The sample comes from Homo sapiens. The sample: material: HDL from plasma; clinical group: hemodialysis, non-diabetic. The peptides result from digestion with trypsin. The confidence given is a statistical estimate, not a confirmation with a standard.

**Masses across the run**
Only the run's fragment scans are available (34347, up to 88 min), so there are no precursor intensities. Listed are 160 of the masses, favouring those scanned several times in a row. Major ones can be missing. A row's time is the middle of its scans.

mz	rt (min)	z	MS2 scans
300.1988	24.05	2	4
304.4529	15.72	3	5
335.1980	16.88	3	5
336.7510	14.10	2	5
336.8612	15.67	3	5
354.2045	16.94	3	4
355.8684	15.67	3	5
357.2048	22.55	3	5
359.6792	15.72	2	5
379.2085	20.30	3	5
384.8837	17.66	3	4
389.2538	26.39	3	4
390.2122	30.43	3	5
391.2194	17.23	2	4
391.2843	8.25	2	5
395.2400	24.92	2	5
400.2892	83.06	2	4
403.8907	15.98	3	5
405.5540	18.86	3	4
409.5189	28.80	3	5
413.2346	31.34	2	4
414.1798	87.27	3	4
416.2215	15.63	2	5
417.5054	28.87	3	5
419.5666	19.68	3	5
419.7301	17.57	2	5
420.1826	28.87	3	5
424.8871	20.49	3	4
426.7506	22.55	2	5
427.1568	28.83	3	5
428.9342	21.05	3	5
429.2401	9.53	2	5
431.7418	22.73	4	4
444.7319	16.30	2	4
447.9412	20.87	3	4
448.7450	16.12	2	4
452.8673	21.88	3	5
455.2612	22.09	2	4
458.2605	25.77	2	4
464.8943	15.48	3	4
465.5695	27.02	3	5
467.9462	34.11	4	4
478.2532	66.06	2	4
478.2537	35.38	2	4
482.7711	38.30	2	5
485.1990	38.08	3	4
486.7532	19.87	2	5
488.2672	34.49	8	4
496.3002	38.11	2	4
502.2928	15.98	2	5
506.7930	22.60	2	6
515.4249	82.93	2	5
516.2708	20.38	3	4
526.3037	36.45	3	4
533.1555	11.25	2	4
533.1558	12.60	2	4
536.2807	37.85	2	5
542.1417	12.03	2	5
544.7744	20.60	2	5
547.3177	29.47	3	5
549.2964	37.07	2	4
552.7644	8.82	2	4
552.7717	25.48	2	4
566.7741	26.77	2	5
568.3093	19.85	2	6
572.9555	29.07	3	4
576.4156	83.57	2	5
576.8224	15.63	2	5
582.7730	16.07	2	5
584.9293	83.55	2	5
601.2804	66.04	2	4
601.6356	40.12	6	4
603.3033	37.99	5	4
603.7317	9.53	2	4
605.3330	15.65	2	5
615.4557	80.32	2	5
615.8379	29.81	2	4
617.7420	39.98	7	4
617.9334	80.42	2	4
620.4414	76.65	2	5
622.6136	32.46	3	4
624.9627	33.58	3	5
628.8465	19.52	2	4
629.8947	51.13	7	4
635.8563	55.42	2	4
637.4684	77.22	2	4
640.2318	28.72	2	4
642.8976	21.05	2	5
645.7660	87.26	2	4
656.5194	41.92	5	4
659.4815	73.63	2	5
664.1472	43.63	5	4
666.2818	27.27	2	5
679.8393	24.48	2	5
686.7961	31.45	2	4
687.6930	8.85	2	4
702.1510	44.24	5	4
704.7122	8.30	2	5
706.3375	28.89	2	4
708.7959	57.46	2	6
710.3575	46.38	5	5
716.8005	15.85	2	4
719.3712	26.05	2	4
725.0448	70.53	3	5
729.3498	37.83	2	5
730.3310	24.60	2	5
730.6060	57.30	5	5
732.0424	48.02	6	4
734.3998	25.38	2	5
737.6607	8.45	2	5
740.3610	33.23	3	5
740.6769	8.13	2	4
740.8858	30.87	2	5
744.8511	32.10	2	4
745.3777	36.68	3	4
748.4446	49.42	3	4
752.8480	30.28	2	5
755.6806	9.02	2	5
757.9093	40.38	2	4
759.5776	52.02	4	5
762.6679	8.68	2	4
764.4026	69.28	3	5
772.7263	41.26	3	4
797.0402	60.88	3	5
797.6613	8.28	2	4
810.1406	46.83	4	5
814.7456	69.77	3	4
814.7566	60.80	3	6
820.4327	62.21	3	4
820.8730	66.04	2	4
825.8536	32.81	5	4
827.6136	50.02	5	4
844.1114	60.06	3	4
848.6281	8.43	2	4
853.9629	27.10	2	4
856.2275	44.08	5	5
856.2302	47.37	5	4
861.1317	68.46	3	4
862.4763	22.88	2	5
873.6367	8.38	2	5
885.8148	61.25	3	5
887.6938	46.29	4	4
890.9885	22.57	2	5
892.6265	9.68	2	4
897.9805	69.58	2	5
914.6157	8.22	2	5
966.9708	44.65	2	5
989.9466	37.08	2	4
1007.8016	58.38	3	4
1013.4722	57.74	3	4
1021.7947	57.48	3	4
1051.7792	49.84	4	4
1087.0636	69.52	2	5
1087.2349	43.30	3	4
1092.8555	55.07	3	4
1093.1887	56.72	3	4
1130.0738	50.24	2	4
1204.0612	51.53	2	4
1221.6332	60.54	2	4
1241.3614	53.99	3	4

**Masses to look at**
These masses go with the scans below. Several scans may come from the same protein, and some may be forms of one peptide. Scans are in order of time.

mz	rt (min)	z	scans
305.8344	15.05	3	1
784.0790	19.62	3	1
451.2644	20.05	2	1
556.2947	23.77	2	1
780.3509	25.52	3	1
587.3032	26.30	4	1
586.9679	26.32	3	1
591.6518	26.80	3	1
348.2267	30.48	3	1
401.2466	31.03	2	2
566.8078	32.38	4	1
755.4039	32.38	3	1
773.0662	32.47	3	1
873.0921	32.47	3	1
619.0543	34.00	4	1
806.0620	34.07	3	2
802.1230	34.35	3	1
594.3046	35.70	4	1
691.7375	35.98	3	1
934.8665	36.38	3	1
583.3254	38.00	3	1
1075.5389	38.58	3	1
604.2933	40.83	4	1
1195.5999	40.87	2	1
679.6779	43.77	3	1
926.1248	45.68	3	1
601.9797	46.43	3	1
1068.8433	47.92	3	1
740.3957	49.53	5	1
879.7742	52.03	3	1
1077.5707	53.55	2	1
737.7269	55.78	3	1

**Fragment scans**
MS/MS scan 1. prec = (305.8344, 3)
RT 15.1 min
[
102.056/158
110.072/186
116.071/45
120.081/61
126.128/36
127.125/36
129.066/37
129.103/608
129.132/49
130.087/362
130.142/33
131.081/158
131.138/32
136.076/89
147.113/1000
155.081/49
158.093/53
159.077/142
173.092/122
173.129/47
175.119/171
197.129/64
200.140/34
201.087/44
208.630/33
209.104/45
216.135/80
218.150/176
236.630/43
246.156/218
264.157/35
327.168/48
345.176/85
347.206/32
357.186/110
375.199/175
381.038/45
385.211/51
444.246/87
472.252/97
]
Peak assignments: y1 (175.119); y2 (246.156); y3 (375.199); y4 (472.252); y4^2+ (236.630); b2 (216.135); b3 (345.176); b3^2+ (173.092); b4 (444.246); y1-NH3 (158.093); y3-H2O (357.186); b3-H2O (327.168); immonium E (102.056)
Assignment: SKEVPEAR 0.99

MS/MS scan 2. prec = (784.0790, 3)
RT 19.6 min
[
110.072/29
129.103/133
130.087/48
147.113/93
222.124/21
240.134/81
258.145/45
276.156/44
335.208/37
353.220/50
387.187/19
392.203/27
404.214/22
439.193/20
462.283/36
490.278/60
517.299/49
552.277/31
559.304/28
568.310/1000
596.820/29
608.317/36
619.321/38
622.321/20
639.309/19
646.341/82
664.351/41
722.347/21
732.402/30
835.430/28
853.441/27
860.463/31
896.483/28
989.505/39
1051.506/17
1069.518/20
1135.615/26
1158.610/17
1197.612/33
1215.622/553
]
Peak assignments: y1 (147.113); y5 (639.309); y15^2+ (860.463); y1-H2O (129.103); y1-NH3 (130.087); b11-H2O^2+ (619.321)
Assignment: M[Oxidation]AQQRALPQSKETLLQSYNK 0.35; another sequence or form 0.65

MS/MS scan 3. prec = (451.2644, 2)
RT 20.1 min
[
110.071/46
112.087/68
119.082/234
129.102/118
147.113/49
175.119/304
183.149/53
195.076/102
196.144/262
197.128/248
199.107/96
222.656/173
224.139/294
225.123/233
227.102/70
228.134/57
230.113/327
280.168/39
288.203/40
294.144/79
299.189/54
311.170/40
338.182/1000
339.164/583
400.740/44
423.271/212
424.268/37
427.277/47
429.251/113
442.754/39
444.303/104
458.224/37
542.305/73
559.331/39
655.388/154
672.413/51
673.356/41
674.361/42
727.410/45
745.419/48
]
Peak assignments: y1 (175.119); y3 (444.303); y4 (559.331); y4^2+ (280.168); y5 (672.413); y6^2+ (400.740); b2 (230.113); b4 (458.224); b6 (727.410); y3-NH3 (427.277); y4-NH3 (542.305); y5-NH3 (655.388); p-NH3^2+ (442.754); immonium R-NH3 (112.087)
Assignment: TQLDLRR 0.99

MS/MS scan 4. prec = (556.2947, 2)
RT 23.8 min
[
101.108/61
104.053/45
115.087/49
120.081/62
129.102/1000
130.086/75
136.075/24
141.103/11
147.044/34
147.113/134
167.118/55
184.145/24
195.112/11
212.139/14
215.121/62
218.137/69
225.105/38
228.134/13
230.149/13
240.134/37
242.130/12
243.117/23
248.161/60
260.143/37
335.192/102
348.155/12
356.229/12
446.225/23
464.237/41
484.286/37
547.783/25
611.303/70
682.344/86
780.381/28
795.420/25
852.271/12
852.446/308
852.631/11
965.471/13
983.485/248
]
Peak assignments: y1 (147.113); y2 (248.161); y3 (335.192); y4 (464.237); y5 (611.303); y6 (682.344); y7 (795.420); y8 (852.446); y9 (983.485); b2 (260.143); b9 (965.471); y1-H2O (129.102); y1-NH3 (130.086); y2-H2O (230.149); y4-H2O (446.225); b2-H2O (242.130); b2-NH3 (243.117); a1 (101.108); p-NH3^2+ (547.783); int. AFE (348.155); immonium M (104.053); immonium F (120.081)
Assignment: KMGLAFESTK 0.99

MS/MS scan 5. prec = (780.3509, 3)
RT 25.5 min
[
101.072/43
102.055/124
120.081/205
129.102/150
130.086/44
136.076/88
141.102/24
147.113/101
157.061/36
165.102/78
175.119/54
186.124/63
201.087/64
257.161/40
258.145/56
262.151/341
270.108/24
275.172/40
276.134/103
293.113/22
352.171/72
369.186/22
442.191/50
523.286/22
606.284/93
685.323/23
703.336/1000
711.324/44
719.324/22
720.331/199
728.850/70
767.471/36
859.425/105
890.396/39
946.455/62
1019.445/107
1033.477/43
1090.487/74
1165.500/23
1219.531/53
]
Peak assignments: y1 (175.119); y2 (262.151); y6 (606.284); y7 (703.336); y7^2+ (352.171); y9 (859.425); y10 (946.455); y11 (1033.477); b6 (890.396); b7 (1019.445); b8 (1090.487); b9 (1219.531); y7-H2O (685.323); int. EA (201.087); int. YE (293.113); int. PGTAD (442.191); immonium E (102.055); immonium Y (136.076)
Assignment: K[Carbamidomethyl]YTYNYEAESSSGVPGTADSR 0.35; [Carbamidomethyl]-KYTYNYEAESSSGVPGTADSR 0.30; KYTYNYE[Carbamidomethyl]AESSSGVPGTADSR 0.05; another sequence or form 0.30

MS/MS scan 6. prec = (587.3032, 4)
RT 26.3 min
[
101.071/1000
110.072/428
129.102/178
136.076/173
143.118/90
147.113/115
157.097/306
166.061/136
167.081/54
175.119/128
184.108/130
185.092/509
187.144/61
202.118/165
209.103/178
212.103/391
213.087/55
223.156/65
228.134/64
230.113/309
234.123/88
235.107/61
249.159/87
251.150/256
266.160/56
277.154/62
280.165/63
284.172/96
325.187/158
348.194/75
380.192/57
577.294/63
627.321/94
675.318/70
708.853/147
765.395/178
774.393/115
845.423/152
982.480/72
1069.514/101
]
Peak assignments: y1 (147.113); y2 (284.172); y5 (675.318); y6 (774.393); y7 (845.423); y8 (982.480); y9 (1069.514); y11^2+ (627.321); y12^2+ (708.853); y13^2+ (765.395); y1-H2O (129.102); y2-H2O (266.160); int. LYA (348.194); immonium Q (101.071); immonium H (110.072); immonium Y (136.076)
Assignment: DQRSRATLYALSHAVNNYHK with an M+2 precursor 0.95

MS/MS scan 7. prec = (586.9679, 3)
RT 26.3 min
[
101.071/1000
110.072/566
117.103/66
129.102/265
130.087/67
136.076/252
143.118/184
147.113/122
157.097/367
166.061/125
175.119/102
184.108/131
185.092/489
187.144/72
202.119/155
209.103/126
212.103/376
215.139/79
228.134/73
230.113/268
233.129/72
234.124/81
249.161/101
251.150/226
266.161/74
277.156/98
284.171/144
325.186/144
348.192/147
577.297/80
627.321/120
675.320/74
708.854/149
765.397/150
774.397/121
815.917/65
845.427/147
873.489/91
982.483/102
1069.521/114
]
Peak assignments: y1 (147.113); y2 (284.171); y5 (675.320); y6 (774.397); y7 (845.427); y8 (982.483); y9 (1069.521); y11^2+ (627.321); y12^2+ (708.854); y13^2+ (765.397); y14^2+ (815.917); b2 (230.113); b5 (577.297); y1-H2O (129.102); y1-NH3 (130.087); y2-H2O (266.161); b2-H2O (212.103); b3-H2O (325.186); a1 (101.071); a2 (202.119); int. TL-CO (187.144); int. HA (209.103); int. TL (215.139); int. LY-CO (249.161); int. LY (277.156); int. LYA (348.192); immonium H (110.072); immonium Y (136.076)
Assignment: [Carbamidomethyl]-ATLYALSHAVNNYHK 0.85; another sequence or form 0.15

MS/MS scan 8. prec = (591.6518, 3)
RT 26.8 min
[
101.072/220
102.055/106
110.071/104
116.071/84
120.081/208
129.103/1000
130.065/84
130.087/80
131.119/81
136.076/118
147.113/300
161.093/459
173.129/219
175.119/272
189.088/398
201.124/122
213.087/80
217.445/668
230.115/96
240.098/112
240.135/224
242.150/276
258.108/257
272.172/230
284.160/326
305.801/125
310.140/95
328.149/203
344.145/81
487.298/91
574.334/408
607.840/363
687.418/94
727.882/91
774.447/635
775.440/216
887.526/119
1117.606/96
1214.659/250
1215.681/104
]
Peak assignments: y1 (175.119); y2 (272.172); y4 (487.298); y5 (574.334); y6 (687.418); y7 (774.447); y8 (887.526); y10 (1117.606); y11 (1214.659); y11^2+ (607.840); b2 (189.088); y13-NH3^2+ (727.882); b3-H2O (284.160); a2 (161.093); int. SI-CO (173.129); int. SI (201.124); int. QE-CO (230.115); int. QE-H2O (240.098); int. IQ (242.150); int. QE (258.108); int. EPT-H2O (310.140); int. EPT (328.149); immonium Q (101.072); immonium E (102.055)
Assignment: TSIQEPTEISLSSKPR 0.99

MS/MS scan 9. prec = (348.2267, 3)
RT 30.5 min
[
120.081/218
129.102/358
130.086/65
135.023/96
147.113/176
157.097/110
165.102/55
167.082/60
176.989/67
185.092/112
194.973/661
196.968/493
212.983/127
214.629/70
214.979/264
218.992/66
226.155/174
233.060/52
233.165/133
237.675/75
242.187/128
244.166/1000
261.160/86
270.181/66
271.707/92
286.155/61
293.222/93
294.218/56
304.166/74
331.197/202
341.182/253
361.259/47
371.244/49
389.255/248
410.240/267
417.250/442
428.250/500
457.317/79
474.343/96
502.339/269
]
Peak assignments: y1 (147.113); y2 (244.166); y3 (331.197); y4 (428.250); y4^2+ (214.629); b2 (242.187); b3 (389.255); b4 (502.339); y1-H2O (129.102); y1-NH3 (130.086); y2-H2O (226.155); y3-H2O^2+ (157.097); y4-H2O (410.240); b3-H2O (371.244); a3 (361.259); a4 (474.343); int. PS-H2O (167.082); int. PS (185.092); int. FI-CO (233.165); int. FI (261.160); immonium F (120.081)
Assignment: LKFIIPSPK 0.99

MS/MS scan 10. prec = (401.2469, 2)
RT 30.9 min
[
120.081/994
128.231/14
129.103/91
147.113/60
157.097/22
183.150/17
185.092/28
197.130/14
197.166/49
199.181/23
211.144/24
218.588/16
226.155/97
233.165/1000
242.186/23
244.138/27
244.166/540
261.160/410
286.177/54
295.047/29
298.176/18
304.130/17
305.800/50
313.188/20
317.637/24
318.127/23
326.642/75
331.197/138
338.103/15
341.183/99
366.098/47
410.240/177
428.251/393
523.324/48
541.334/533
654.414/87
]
Compared with scan 9, the neutral mass is about 241.18 Da lighter. Recurring here: scan 9's y1, y2, y3 and y4. Moved by the same mass: that scan's b4 to 261.160 (b2 here).
Peak assignments: y1 (147.113); y2 (244.166); y3 (331.197); y4 (428.251); y5 (541.334); y6 (654.414); b2 (261.160); y1-H2O (129.103); y2-H2O (226.155); y3-H2O (313.188); y4-H2O (410.240); y5-H2O (523.324); a2 (233.165); int. PS-CO (157.097); int. IP-CO (183.150); int. PS (185.092); int. IP (211.144); int. IPS (298.176); immonium F (120.081)
Assignment: FIIPSPK 0.99

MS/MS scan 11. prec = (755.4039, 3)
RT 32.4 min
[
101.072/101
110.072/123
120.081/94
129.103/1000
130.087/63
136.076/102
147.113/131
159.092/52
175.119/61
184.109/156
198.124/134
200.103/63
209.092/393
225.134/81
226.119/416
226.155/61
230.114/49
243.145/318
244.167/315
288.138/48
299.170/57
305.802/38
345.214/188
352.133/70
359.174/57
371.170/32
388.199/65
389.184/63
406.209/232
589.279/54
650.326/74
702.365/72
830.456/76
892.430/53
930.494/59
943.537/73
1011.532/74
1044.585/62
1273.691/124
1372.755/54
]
Peak assignments: y1 (147.113); y2 (244.167); y3 (345.214); y5 (589.279); y6 (702.365); y7 (830.456); y8 (943.537); y9 (1044.585); y11 (1273.691); y12 (1372.755); y18^2+ (1011.532); b2 (243.145); b3 (406.209); b8 (892.430); y1-H2O (129.103); y1-NH3 (130.087); y2-H2O (226.155); b2-H2O (225.134); b2-NH3 (226.119); b3-H2O (388.199); b3-NH3 (389.184); int. AQ (200.103); int. TQ (230.114); int. GMV (288.138); int. VAQ (299.170); int. YGM (352.133); int. GMVA (359.174); immonium Q (101.072); immonium Y (136.076)
Assignment: NKYGMVAQVTQTLKLEDTPK 0.99

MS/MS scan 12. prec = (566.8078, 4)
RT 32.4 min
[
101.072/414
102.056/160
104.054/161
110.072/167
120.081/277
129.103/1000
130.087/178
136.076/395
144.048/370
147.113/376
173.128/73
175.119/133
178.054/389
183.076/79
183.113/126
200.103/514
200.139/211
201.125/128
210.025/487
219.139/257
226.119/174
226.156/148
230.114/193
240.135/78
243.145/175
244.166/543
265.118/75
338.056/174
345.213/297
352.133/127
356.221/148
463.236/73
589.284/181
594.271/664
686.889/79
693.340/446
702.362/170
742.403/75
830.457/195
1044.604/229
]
Same neutral mass as scan 11, in a different charge state and at about the same time. Shared peaks include scan 11's b2, y1, y2, y3, y5, y6, y7 and y9.
Peak assignments: y1 (147.113); y2 (244.166); y3 (345.213); y5 (589.284); y6 (702.362); y7 (830.457); y9 (1044.604); y12^2+ (686.889); b2 (243.145); b4 (463.236); b5 (594.271); b6 (693.340); y1-H2O (129.103); y1-NH3 (130.087); y2-H2O (226.156); y13-NH3^2+ (742.403); b2-NH3 (226.119); int. VT-CO (173.128); int. VT-H2O (183.113); int. AQ (200.103); int. VT (201.125); int. TQ (230.114); int. YGM (352.133); immonium Q (101.072); immonium E (102.056); immonium M (104.054); immonium Y (136.076)
Assignment: NKYGMVAQVTQTLKLEDTPK 0.90

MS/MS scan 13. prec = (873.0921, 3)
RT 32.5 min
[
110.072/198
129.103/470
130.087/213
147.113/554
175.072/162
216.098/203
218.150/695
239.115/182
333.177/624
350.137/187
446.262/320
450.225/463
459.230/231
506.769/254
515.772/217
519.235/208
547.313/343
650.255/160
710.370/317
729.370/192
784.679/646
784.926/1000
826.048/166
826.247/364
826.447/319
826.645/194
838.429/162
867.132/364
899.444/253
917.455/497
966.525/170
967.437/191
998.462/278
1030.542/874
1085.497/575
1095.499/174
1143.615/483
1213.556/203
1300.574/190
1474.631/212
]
Peak assignments: y1 (147.113); y2 (218.150); y3 (333.177); y4 (446.262); y5 (547.313); y6 (710.370); y7 (838.429); y8 (998.462); y9 (1085.497); y10 (1213.556); y11 (1300.574); y13 (1474.631); b4 (519.235); b6 (729.370); b8 (917.455); b8^2+ (459.230); b9 (1030.542); b9^2+ (515.772); b10 (1143.615); y1-H2O (129.103); y1-NH3 (130.087); b8-H2O (899.444); b8-H2O^2+ (450.225); b9-H2O^2+ (506.769); int. SS (175.072); int. SQ (216.098)
Assignment: [Carbamidomethyl]-GM[Oxidation]TRPLSTLISSSQSC[Carbamidomethyl]QYTLDAK 0.70; another sequence or form 0.30

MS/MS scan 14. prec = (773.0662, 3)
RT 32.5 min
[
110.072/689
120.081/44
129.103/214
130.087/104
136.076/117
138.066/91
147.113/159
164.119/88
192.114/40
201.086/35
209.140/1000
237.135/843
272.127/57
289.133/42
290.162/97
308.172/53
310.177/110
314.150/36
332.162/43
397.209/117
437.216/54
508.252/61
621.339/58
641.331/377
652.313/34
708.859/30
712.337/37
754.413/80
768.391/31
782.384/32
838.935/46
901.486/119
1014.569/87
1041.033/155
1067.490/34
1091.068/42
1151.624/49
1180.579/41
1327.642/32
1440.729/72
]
Peak assignments: y1 (147.113); y2 (310.177); y3 (397.209); y5 (641.331); y6 (754.413); y7 (901.486); y8 (1014.569); y9 (1151.624); y17^2+ (1041.033); b2 (237.135); b3 (308.172); b4 (437.216); b5 (508.252); b6 (621.339); b11^2+ (652.313); b12^2+ (708.859); b13^2+ (782.384); b14^2+ (838.935); y1-H2O (129.103); y1-NH3 (130.087); b3-H2O (290.162); a2 (209.140); int. AE (201.086); int. AEA (272.127); int. C[Carbamidomethyl]K (289.133); int. PFS-H2O (314.150); int. PFS (332.162); immonium H (110.072); immonium F (120.081); immonium Y (136.076)
Assignment: HVAEAIC[Carbamidomethyl]KEQHLFLPFSYK 0.99

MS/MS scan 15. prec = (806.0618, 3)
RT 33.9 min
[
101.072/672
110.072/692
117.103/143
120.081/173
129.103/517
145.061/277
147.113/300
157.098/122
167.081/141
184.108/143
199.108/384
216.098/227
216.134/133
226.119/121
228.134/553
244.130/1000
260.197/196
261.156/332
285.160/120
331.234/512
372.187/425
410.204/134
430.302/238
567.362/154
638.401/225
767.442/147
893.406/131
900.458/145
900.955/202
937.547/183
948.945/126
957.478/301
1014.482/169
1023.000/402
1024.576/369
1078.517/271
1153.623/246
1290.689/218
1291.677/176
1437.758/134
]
Peak assignments: y1 (147.113); y2 (260.197); y3 (331.234); y4 (430.302); y5 (567.362); y6 (638.401); y7 (767.442); y9 (937.547); y10 (1024.576); y11 (1153.623); y12 (1290.689); y13 (1437.758); y16^2+ (900.458); y17^2+ (957.478); y18^2+ (1023.000); b2 (145.061); b3 (244.130); b4 (372.187); y1-H2O (129.103); y18-NH3^2+ (1014.482); y19-NH3^2+ (1078.517); b3-H2O (226.119); a3 (216.134); int. GV (157.098); int. NT (216.098); int. VQ (228.134); immonium Q (101.072); immonium H (110.072); immonium F (120.081); y16^2+ isotope (900.955)
Assignment: SGVQMNTNFFHESGLEAHVALK 0.99

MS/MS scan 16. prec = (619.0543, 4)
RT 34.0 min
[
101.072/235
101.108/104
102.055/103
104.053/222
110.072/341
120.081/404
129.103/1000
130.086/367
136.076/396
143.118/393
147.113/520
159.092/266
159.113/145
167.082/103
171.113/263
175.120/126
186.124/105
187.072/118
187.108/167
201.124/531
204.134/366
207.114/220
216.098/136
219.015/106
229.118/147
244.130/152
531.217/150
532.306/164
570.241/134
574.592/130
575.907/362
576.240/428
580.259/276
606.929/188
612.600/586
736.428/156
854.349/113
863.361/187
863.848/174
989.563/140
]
Peak assignments: y1 (147.113); b3 (244.130); y1-H2O (129.103); y1-NH3 (130.086); y10-H2O^2+ (532.306); immonium Q (101.072); immonium K (101.108); immonium E (102.055); immonium M (104.053); immonium H (110.072); immonium F (120.081)
Assignment: SGVQMNTNFFHESGLEAH[Carbamidomethyl]VALK 0.15; SGVQMNTNFFH[Carbamidomethyl]ESGLEAHVALK 0.10; SGVQMNTNFFHESGLE[Carbamidomethyl]AHVALK 0.05; another sequence or form 0.70

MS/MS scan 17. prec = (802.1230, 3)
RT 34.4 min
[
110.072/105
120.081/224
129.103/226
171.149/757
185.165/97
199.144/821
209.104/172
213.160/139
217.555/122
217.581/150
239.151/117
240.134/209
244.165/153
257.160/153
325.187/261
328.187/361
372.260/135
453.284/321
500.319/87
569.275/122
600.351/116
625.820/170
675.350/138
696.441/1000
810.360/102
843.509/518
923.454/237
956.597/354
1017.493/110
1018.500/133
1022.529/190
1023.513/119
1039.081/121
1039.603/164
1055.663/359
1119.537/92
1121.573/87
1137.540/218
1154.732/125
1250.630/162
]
Peak assignments: y2 (244.165); y3 (372.260); y4 (500.319); y6 (696.441); y7 (843.509); y8 (956.597); y9 (1055.663); y10 (1154.732); y18^2+ (1039.081); b2 (199.144); b3 (328.187); b10 (1137.540); b10^2+ (569.275); b11 (1250.630); b11^2+ (625.820); b12^2+ (675.350); y1-H2O (129.103); b10-H2O (1119.537); a2 (171.149); int. LV-CO (185.165); int. LV (213.160); int. QK (257.160); int. PVQ (325.187); int. PVQK (453.284); immonium F (120.081)
Assignment: VVEPPEKDDQLVVLFPVQKPK 0.99

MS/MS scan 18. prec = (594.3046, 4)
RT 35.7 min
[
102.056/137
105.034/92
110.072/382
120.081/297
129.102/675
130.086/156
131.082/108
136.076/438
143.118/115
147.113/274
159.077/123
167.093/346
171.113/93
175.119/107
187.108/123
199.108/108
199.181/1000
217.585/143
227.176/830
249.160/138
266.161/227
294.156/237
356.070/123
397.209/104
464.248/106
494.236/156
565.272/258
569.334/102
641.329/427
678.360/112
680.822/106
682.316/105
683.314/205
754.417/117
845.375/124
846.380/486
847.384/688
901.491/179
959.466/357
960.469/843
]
Peak assignments: y1 (147.113); y3 (397.209); y3^2+ (199.108); y5 (641.329); y6 (754.417); y7 (901.491); b2 (294.156); b4 (494.236); b5 (565.272); b6 (678.360); b11^2+ (680.822); y1-H2O (129.102); y1-NH3 (130.086); a1 (167.093); a2 (266.161); immonium E (102.056); immonium H (110.072); immonium F (120.081); immonium Y (136.076)
Assignment: H[Carbamidomethyl]VAEAIC[Carbamidomethyl]KEQHLFLPFSYK 0.45; [Carbamidomethyl]-HVAEAIC[Carbamidomethyl]KEQHLFLPFSYK 0.25; another sequence or form 0.30

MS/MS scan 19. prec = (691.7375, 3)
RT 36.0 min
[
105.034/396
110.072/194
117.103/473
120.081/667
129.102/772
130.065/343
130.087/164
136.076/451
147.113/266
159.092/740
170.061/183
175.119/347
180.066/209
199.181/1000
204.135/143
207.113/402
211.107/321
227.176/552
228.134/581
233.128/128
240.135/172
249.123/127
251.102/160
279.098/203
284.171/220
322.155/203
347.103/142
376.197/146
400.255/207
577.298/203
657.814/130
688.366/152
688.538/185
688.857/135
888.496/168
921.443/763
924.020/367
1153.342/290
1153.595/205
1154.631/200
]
Peak assignments: y1 (147.113); y2 (284.171); y16^2+ (888.496); y17^2+ (924.020); b2 (227.176); y1-H2O (129.102); y1-NH3 (130.087); a2 (199.181); immonium H (110.072); immonium F (120.081)
Assignment: ILANGLLQLGHGLKDFVHK 0.60; another sequence or form 0.40

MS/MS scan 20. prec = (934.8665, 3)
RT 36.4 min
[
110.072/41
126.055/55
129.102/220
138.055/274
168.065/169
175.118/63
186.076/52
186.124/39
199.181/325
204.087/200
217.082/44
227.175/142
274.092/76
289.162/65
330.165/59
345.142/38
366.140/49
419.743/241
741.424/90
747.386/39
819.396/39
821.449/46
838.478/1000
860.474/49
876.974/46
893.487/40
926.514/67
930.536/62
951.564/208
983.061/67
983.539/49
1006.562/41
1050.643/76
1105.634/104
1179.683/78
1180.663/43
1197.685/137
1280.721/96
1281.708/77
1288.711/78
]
Peak assignments: y1 (175.118); y2 (289.162); y6 (741.424); y7 (838.478); y7^2+ (419.743); y8 (951.564); y9 (1050.643); y10 (1179.683); y11 (1280.721); y24^2+ (1288.711); b2 (227.175); b9 (893.487); b10 (1006.562); b11 (1105.634); b17^2+ (876.974); b18^2+ (926.514); b19^2+ (983.061); y7-NH3 (821.449); a2 (199.181); int. TEV (330.165); immonium H (110.072)
Assignment: LLSGGNTLHLVSTTKTEVIPPLIENR 0.90

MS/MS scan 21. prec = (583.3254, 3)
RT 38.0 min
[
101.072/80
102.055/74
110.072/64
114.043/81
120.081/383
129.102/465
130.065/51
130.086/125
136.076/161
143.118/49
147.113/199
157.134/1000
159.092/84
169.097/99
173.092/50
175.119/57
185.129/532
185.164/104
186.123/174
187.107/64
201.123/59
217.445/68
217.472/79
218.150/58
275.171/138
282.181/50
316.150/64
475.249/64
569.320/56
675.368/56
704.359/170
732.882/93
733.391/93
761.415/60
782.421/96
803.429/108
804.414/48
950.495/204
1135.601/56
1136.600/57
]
Peak assignments: y1 (147.113); y2 (218.150); y3 (275.171); y5 (475.249); y7 (704.359); y8 (803.429); y9 (950.495); y10 (1135.601); y12^2+ (675.368); y13^2+ (732.882); y14^2+ (782.421); b2 (185.129); y1-H2O (129.102); y1-NH3 (130.086); y2-NH3 (201.123); a2 (157.134); int. VDT (316.150); immonium Q (101.072); immonium E (102.055); immonium F (120.081); y10 isotope (1136.600)
Assignment: ALVDTLK[Carbamidomethyl]FVTQAEGAK 0.85; another sequence or form 0.15

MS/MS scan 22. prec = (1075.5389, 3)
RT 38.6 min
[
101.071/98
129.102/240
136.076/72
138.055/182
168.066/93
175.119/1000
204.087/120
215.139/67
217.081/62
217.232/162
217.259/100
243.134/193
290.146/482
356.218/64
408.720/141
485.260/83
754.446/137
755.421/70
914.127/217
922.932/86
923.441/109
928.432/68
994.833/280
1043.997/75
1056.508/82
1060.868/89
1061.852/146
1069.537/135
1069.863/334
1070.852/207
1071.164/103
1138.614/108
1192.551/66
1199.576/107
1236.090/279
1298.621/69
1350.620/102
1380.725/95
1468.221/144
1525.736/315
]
Peak assignments: y1 (175.119); y2 (290.146); y6^2+ (408.720); y15^2+ (922.932); y17^2+ (1043.997); y21^2+ (1236.090); y25^3+ (994.833); b2 (243.134); b3 (356.218); b4 (485.260); b6 (754.446); b10 (1138.614); b12 (1380.725); b25^2+ (1468.221); b26^2+ (1525.736); y9-NH3 (1192.551); y11-NH3 (1350.620); a2 (215.139); p-H2O^3+ (1069.537); p-NH3^3+ (1069.863); immonium Q (101.071); immonium Y (136.076); y15^2+ isotope (923.441)
Assignment: LELELRPTGEIEQYSVSATYELQREDR 0.90

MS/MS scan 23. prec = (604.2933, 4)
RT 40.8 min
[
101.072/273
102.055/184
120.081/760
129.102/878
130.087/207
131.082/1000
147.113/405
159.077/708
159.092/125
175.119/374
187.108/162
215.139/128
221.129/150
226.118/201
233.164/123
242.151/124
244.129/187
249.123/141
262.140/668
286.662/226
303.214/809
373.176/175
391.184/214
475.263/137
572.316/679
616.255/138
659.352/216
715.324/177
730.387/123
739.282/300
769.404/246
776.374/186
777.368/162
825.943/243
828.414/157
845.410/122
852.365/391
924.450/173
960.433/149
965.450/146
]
Peak assignments: y1 (175.119); y2 (303.214); y4 (475.263); y4^3+ (159.092); y5 (572.316); y5^2+ (286.662); y6 (659.352); y7 (730.387); y8 (845.410); y9 (960.433); b2 (244.129); b6 (739.282); b7 (852.365); b8 (965.450); b2-H2O (226.118); b13-H2O^2+ (776.374); int. AS-CO (131.082); int. AS (159.077); int. TF-CO (221.129); int. LQ (242.151); int. TF (249.123); immonium Q (101.072); immonium F (120.081)
Assignment: DKDQEVLLQTFLDDASPGDKR with an aluminium ion in place of three protons (+23.958 Da) (unlocalised) 0.90

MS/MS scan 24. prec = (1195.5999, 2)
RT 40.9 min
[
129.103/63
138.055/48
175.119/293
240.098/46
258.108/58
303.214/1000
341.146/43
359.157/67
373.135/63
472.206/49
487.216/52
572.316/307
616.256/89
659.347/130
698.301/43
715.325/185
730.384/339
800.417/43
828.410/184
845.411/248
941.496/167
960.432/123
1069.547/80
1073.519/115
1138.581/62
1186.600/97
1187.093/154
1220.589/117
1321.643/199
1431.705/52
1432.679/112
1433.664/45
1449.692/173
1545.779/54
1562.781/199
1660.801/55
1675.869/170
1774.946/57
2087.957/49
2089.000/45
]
Relative to scan 23, the neutral mass is about 23.96 Da lighter. Recurring here: scan 23's y1, y2, y5, y6, y7, y8 and y9. Moved by the same mass: that scan's b6 to 715.325, b7 to 828.410, b8 to 941.496.
Peak assignments: y1 (175.119); y2 (303.214); y5 (572.316); y6 (659.347); y7 (730.384); y8 (845.411); y9 (960.432); y10 (1073.519); y11 (1220.589); y12 (1321.643); y13 (1449.692); y14 (1562.781); y15 (1675.869); y16 (1774.946); b3 (359.157); b4 (487.216); b5 (616.256); b6 (715.325); b7 (828.410); b8 (941.496); b9 (1069.547); b13 (1545.779); b14 (1660.801); b19 (2087.957); y13-NH3 (1432.679); b3-H2O (341.146); b6-NH3 (698.301); a7 (800.417); p-H2O^2+ (1186.600); p-NH3^2+ (1187.093); int. QE-H2O (240.098); int. QE (258.108); int. DQE (373.135); int. DQEV (472.206)
Assignment: DKDQEVLLQTFLDDASPGDKR 0.99

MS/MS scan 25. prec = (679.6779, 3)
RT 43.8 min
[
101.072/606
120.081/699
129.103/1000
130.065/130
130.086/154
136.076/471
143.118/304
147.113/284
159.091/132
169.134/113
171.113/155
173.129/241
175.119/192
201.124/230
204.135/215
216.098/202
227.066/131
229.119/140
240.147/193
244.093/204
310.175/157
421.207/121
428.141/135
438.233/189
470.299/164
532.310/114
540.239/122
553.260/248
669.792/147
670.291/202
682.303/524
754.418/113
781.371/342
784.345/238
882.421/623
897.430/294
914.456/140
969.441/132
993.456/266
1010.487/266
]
Peak assignments: y1 (147.113); y2 (310.175); y3 (438.233); y4 (553.260); y5 (682.303); y6 (781.371); y7 (882.421); b2 (244.093); b8 (914.456); y1-H2O (129.103); y1-NH3 (130.086); y3-NH3 (421.207); y8-NH3 (993.456); b2-NH3 (227.066); b4-NH3 (428.141); b5-H2O (540.239); b7-NH3 (784.345); b8-NH3 (897.430); a1 (101.072); a2 (216.098); int. SI-CO (173.129); int. SI (201.124); int. DL (229.119); int. IKDL (470.299); immonium Y (136.076)
Assignment: QDNSIKDLLQTVEDQYK 0.99

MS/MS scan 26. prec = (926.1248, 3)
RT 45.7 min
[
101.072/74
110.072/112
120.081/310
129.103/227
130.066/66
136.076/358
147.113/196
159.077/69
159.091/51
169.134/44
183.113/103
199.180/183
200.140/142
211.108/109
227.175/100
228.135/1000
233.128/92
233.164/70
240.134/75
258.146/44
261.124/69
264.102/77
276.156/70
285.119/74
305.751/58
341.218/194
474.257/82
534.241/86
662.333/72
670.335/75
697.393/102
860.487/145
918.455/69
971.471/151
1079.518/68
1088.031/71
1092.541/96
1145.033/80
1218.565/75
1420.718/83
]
Peak assignments: y1 (147.113); y2 (276.156); y4 (534.241); y5 (662.333); y9 (1092.541); y12 (1420.718); y19^2+ (1145.033); y20^2+ (1218.565); b2 (228.135); b3 (341.218); y1-H2O (129.103); y2-H2O (258.146); y2-NH3^2+ (130.066); y16-NH3^2+ (971.471); b2-NH3 (211.108); a2 (200.140); immonium Q (101.072); immonium F (120.081); immonium Y (136.076)
Assignment: LNIFDQSFYDLSLQTSEIKEEEK 0.90

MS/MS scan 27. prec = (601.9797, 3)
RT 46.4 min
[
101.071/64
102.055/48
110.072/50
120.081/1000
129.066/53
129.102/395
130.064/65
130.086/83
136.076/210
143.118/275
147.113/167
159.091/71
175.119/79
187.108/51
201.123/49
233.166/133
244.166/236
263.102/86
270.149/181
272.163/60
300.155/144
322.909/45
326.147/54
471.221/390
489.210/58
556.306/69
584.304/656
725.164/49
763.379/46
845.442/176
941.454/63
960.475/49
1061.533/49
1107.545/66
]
Peak assignments: y1 (147.113); y2 (244.166); y7 (845.442); y8 (960.475); y9 (1107.545); b2 (300.155); b4 (471.221); b5 (584.304); y1-H2O (129.102); y1-NH3 (130.086); a1 (143.118); a2 (272.163); a5 (556.306); int. FD (263.102); int. PNN (326.147); int. PNNY (489.210); immonium E (102.055); immonium F (120.081); immonium Y (136.076)
Assignment: [Carbamidomethyl]-IEGNLIFDPNNYLPK 0.70; another sequence or form 0.30

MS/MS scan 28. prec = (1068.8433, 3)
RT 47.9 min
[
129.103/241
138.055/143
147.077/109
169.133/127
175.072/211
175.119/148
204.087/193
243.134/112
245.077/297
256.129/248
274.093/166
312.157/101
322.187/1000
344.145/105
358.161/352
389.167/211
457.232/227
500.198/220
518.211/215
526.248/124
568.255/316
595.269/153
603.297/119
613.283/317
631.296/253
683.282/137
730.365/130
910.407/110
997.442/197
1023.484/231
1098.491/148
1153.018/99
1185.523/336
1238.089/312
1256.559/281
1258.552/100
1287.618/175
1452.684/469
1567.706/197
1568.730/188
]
Peak assignments: y1 (175.119); y2 (322.187); y4 (568.255); y5 (683.282); y7 (910.407); y8 (997.442); y9 (1098.491); y10 (1185.523); y11 (1256.559); y13 (1452.684); y14 (1567.706); y20^2+ (1153.018); y22^2+ (1238.089); y23^2+ (1287.618); b2 (175.072); b4 (389.167); b5 (518.211); b6 (631.296); b7 (730.365); b3-H2O (256.129); b5-H2O (500.198); b6-H2O (613.283); a2 (147.077); a6 (603.297); int. EL (243.134); int. DE (245.077); int. DPV (312.157); int. VDE (344.145); int. DEL (358.161); int. VDEL (457.232)
Assignment: SSVDELVGIDYSLMKDPVASTSNLDMDFR 0.99

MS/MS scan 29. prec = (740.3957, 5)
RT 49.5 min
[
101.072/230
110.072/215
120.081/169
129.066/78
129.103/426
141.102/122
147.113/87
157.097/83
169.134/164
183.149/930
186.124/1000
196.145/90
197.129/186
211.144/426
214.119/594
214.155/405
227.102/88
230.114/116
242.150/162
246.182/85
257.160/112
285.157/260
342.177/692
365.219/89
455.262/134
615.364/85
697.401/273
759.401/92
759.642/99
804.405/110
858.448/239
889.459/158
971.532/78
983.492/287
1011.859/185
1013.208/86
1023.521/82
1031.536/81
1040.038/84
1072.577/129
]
Peak assignments: y1 (147.113); y3 (365.219); y5 (615.364); y8 (858.448); y9 (971.532); y10 (1072.577); y28^3+ (1011.859); b2 (214.119); b3 (342.177); b4 (455.262); y1-H2O (129.103); a2 (186.124); int. AG (129.066); int. IP-CO (183.149); int. IP (211.144); int. QI-CO (214.155); int. PE (227.102); int. QI (242.150); int. GIN (285.157); immonium Q (101.072); immonium H (110.072); immonium F (120.081)
Assignment: [Carbamidomethyl]-GVQIPLPEGINFVHEVVTNHAGFLTIGADLHFAK 0.40; another sequence or form 0.60

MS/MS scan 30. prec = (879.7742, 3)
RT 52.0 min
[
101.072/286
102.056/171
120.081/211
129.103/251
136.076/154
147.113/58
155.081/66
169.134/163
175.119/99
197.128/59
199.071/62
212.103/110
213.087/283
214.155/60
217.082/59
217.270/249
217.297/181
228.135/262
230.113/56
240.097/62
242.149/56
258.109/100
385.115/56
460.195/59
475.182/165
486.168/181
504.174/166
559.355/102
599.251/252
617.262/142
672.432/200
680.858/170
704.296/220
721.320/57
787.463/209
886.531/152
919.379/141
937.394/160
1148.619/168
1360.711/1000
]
Peak assignments: y1 (175.119); y5 (559.355); y6 (672.432); y7 (787.463); y8 (886.531); y10 (1148.619); y12 (1360.711); y12^2+ (680.858); b6 (721.320); b8 (937.394); b4-NH3 (504.174); b5-NH3 (617.262); b6-NH3 (704.296); b8-H2O (919.379); int. SE-H2O (199.071); int. PD (213.087); int. QI-CO (214.155); int. SE (217.082); int. VQ (228.135); int. QI (242.149); int. PDFD (475.182); immonium Q (101.072); immonium E (102.056); immonium F (120.081)
Assignment: [Carbamidomethyl]-QSM[Oxidation]TLSSEVQIPDFDVDLGTILR 0.30; another sequence or form 0.70

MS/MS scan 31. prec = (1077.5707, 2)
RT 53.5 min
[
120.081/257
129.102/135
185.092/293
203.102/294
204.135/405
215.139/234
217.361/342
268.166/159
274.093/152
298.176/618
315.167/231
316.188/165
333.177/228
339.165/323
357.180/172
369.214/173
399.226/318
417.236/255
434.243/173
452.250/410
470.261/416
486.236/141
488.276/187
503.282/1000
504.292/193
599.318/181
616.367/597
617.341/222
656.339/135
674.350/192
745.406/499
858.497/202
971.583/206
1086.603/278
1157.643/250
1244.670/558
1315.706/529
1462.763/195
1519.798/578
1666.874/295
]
Peak assignments: y2 (204.135); y3 (333.177); y5 (503.282); y6 (616.367); y7 (745.406); y8 (858.497); y9 (971.583); y10 (1086.603); y11 (1157.643); y12 (1244.670); y13 (1315.706); y14 (1462.763); y15 (1519.798); y16 (1666.874); b2 (203.102); b3 (316.188); b4 (417.236); b5 (488.276); y1-H2O (129.102); y3-H2O (315.167); b2-H2O (185.092); b3-H2O (298.176); b4-H2O (399.226); b5-H2O (470.261); b6-H2O (617.341); b7-H2O (674.350); int. TL (215.139); int. GLEG (357.180); immonium F (120.081)
Assignment: TTLTAFGFASADLIEIGLEGK 0.99

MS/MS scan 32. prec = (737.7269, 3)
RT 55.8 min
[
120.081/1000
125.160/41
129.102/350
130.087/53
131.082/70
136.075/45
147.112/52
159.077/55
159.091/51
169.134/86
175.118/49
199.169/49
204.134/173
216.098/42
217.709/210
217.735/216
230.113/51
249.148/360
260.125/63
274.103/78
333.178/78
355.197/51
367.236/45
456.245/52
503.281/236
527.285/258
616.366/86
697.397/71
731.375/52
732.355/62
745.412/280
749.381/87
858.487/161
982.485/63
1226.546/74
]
Compared with scan 31, this peptide measures about 57.03 Da heavier. Recurring here: scan 31's y2, y3, y5, y6, y7 and y8.
Peak assignments: y1 (147.112); y2 (204.134); y3 (333.178); y5 (503.281); y6 (616.366); y7 (745.412); y8 (858.487); b1 (159.077); b2 (260.125); b7 (749.381); y1-H2O (129.102); y1-NH3 (130.087); b3-H2O (355.197); b4-H2O (456.245); b5-H2O (527.285); b7-H2O (731.375); a1 (131.082); int. ASA (230.113); int. SAD (274.103); immonium F (120.081)
Assignment: [Carbamidomethyl]-TTLTAFGFASADLIEIGLEGK 0.85; another sequence or form 0.15

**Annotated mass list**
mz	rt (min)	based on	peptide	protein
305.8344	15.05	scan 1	SKEVPEAR	APOB
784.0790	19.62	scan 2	M[Oxidation]AQQRALPQSKETLLQSYNK (only a guess)	-
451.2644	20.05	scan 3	TQLDLRR	PLTP
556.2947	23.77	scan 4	KMGLAFESTK	APOB
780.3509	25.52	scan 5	K[Carbamidomethyl]YTYNYEAESSSGVPGTADSR (only a guess)	APOB, if the peptide is right
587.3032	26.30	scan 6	DQRSRATLYALSHAVNNYHK with an M+2 precursor	APOB
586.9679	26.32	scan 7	[Carbamidomethyl]-ATLYALSHAVNNYHK	APOB
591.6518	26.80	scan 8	TSIQEPTEISLSSKPR	ANGPTL3
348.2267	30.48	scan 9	LKFIIPSPK	APOB
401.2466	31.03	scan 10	FIIPSPK	APOB
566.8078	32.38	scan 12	NKYGMVAQVTQTLKLEDTPK	APOB
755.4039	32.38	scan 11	NKYGMVAQVTQTLKLEDTPK	APOB
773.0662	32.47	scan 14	HVAEAIC[Carbamidomethyl]KEQHLFLPFSYK	APOB
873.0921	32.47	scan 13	[Carbamidomethyl]-GM[Oxidation]TRPLSTLISSSQSC[Carbamidomethyl]QYTLDAK (uncertain)	APOB, if the peptide is right
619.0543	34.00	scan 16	SGVQMNTNFFHESGLEAH[Carbamidomethyl]VALK (only a guess)	APOB, if the peptide is right
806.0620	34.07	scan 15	SGVQMNTNFFHESGLEAHVALK	APOB
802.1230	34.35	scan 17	VVEPPEKDDQLVVLFPVQKPK	PRAP1
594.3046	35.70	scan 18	H[Carbamidomethyl]VAEAIC[Carbamidomethyl]KEQHLFLPFSYK (only a guess)	APOB, if the peptide is right
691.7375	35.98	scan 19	ILANGLLQLGHGLKDFVHK (uncertain)	ANGPTL3, if the peptide is right
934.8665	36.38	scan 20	LLSGGNTLHLVSTTKTEVIPPLIENR	APOB
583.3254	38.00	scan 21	ALVDTLK[Carbamidomethyl]FVTQAEGAK	APOB
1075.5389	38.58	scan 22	LELELRPTGEIEQYSVSATYELQREDR	APOB
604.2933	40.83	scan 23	DKDQEVLLQTFLDDASPGDKR + an aluminium ion in place of three protons (+23.958 Da) (site open)	APOB
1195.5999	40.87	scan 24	DKDQEVLLQTFLDDASPGDKR	APOB
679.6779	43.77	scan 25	QDNSIKDLLQTVEDQYK	ANGPTL3
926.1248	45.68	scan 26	LNIFDQSFYDLSLQTSEIKEEEK	ANGPTL3
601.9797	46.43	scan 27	[Carbamidomethyl]-IEGNLIFDPNNYLPK (uncertain)	APOB, if the peptide is right
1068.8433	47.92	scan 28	SSVDELVGIDYSLMKDPVASTSNLDMDFR	PLTP
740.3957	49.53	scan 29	[Carbamidomethyl]-GVQIPLPEGINFVHEVVTNHAGFLTIGADLHFAK (only a guess)	PLTP, if the peptide is right
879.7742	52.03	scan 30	[Carbamidomethyl]-QSM[Oxidation]TLSSEVQIPDFDVDLGTILR (only a guess)	APOB, if the peptide is right
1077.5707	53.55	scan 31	TTLTAFGFASADLIEIGLEGK	APOB
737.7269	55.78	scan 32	[Carbamidomethyl]-TTLTAFGFASADLIEIGLEGK	APOB

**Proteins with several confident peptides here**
- Scans 1, 4, 6, 7, 9, 10, 11, 12, 14, 15, 20, 21, 22, 23, 24, 31 and 32: 14 peptides of Apolipoprotein B-100 (APOB, P04114). These scans cover residues 255-293, 305-314, 435-454, 538-558, 675-695, 767-774, 897-918, 922-930, 935-960 and 1001-1043 of its 4563 residues. Scans 5, 13, 16, 18, 27 and 30 may belong here too.
- Scans 3 and 28: 2 peptides of Phospholipid transfer protein (PLTP, P55058). These scans cover residues 207-235 and 386-392 of its 493 residues. Scan 29 may belong here too.
- Scans 8, 25 and 26: 3 peptides of Angiopoietin-related protein 3 (ANGPTL3, Q9Y5C1). These scans cover residues 75-97, 171-187 and 206-221 of its 460 residues. Scan 19 may belong here too.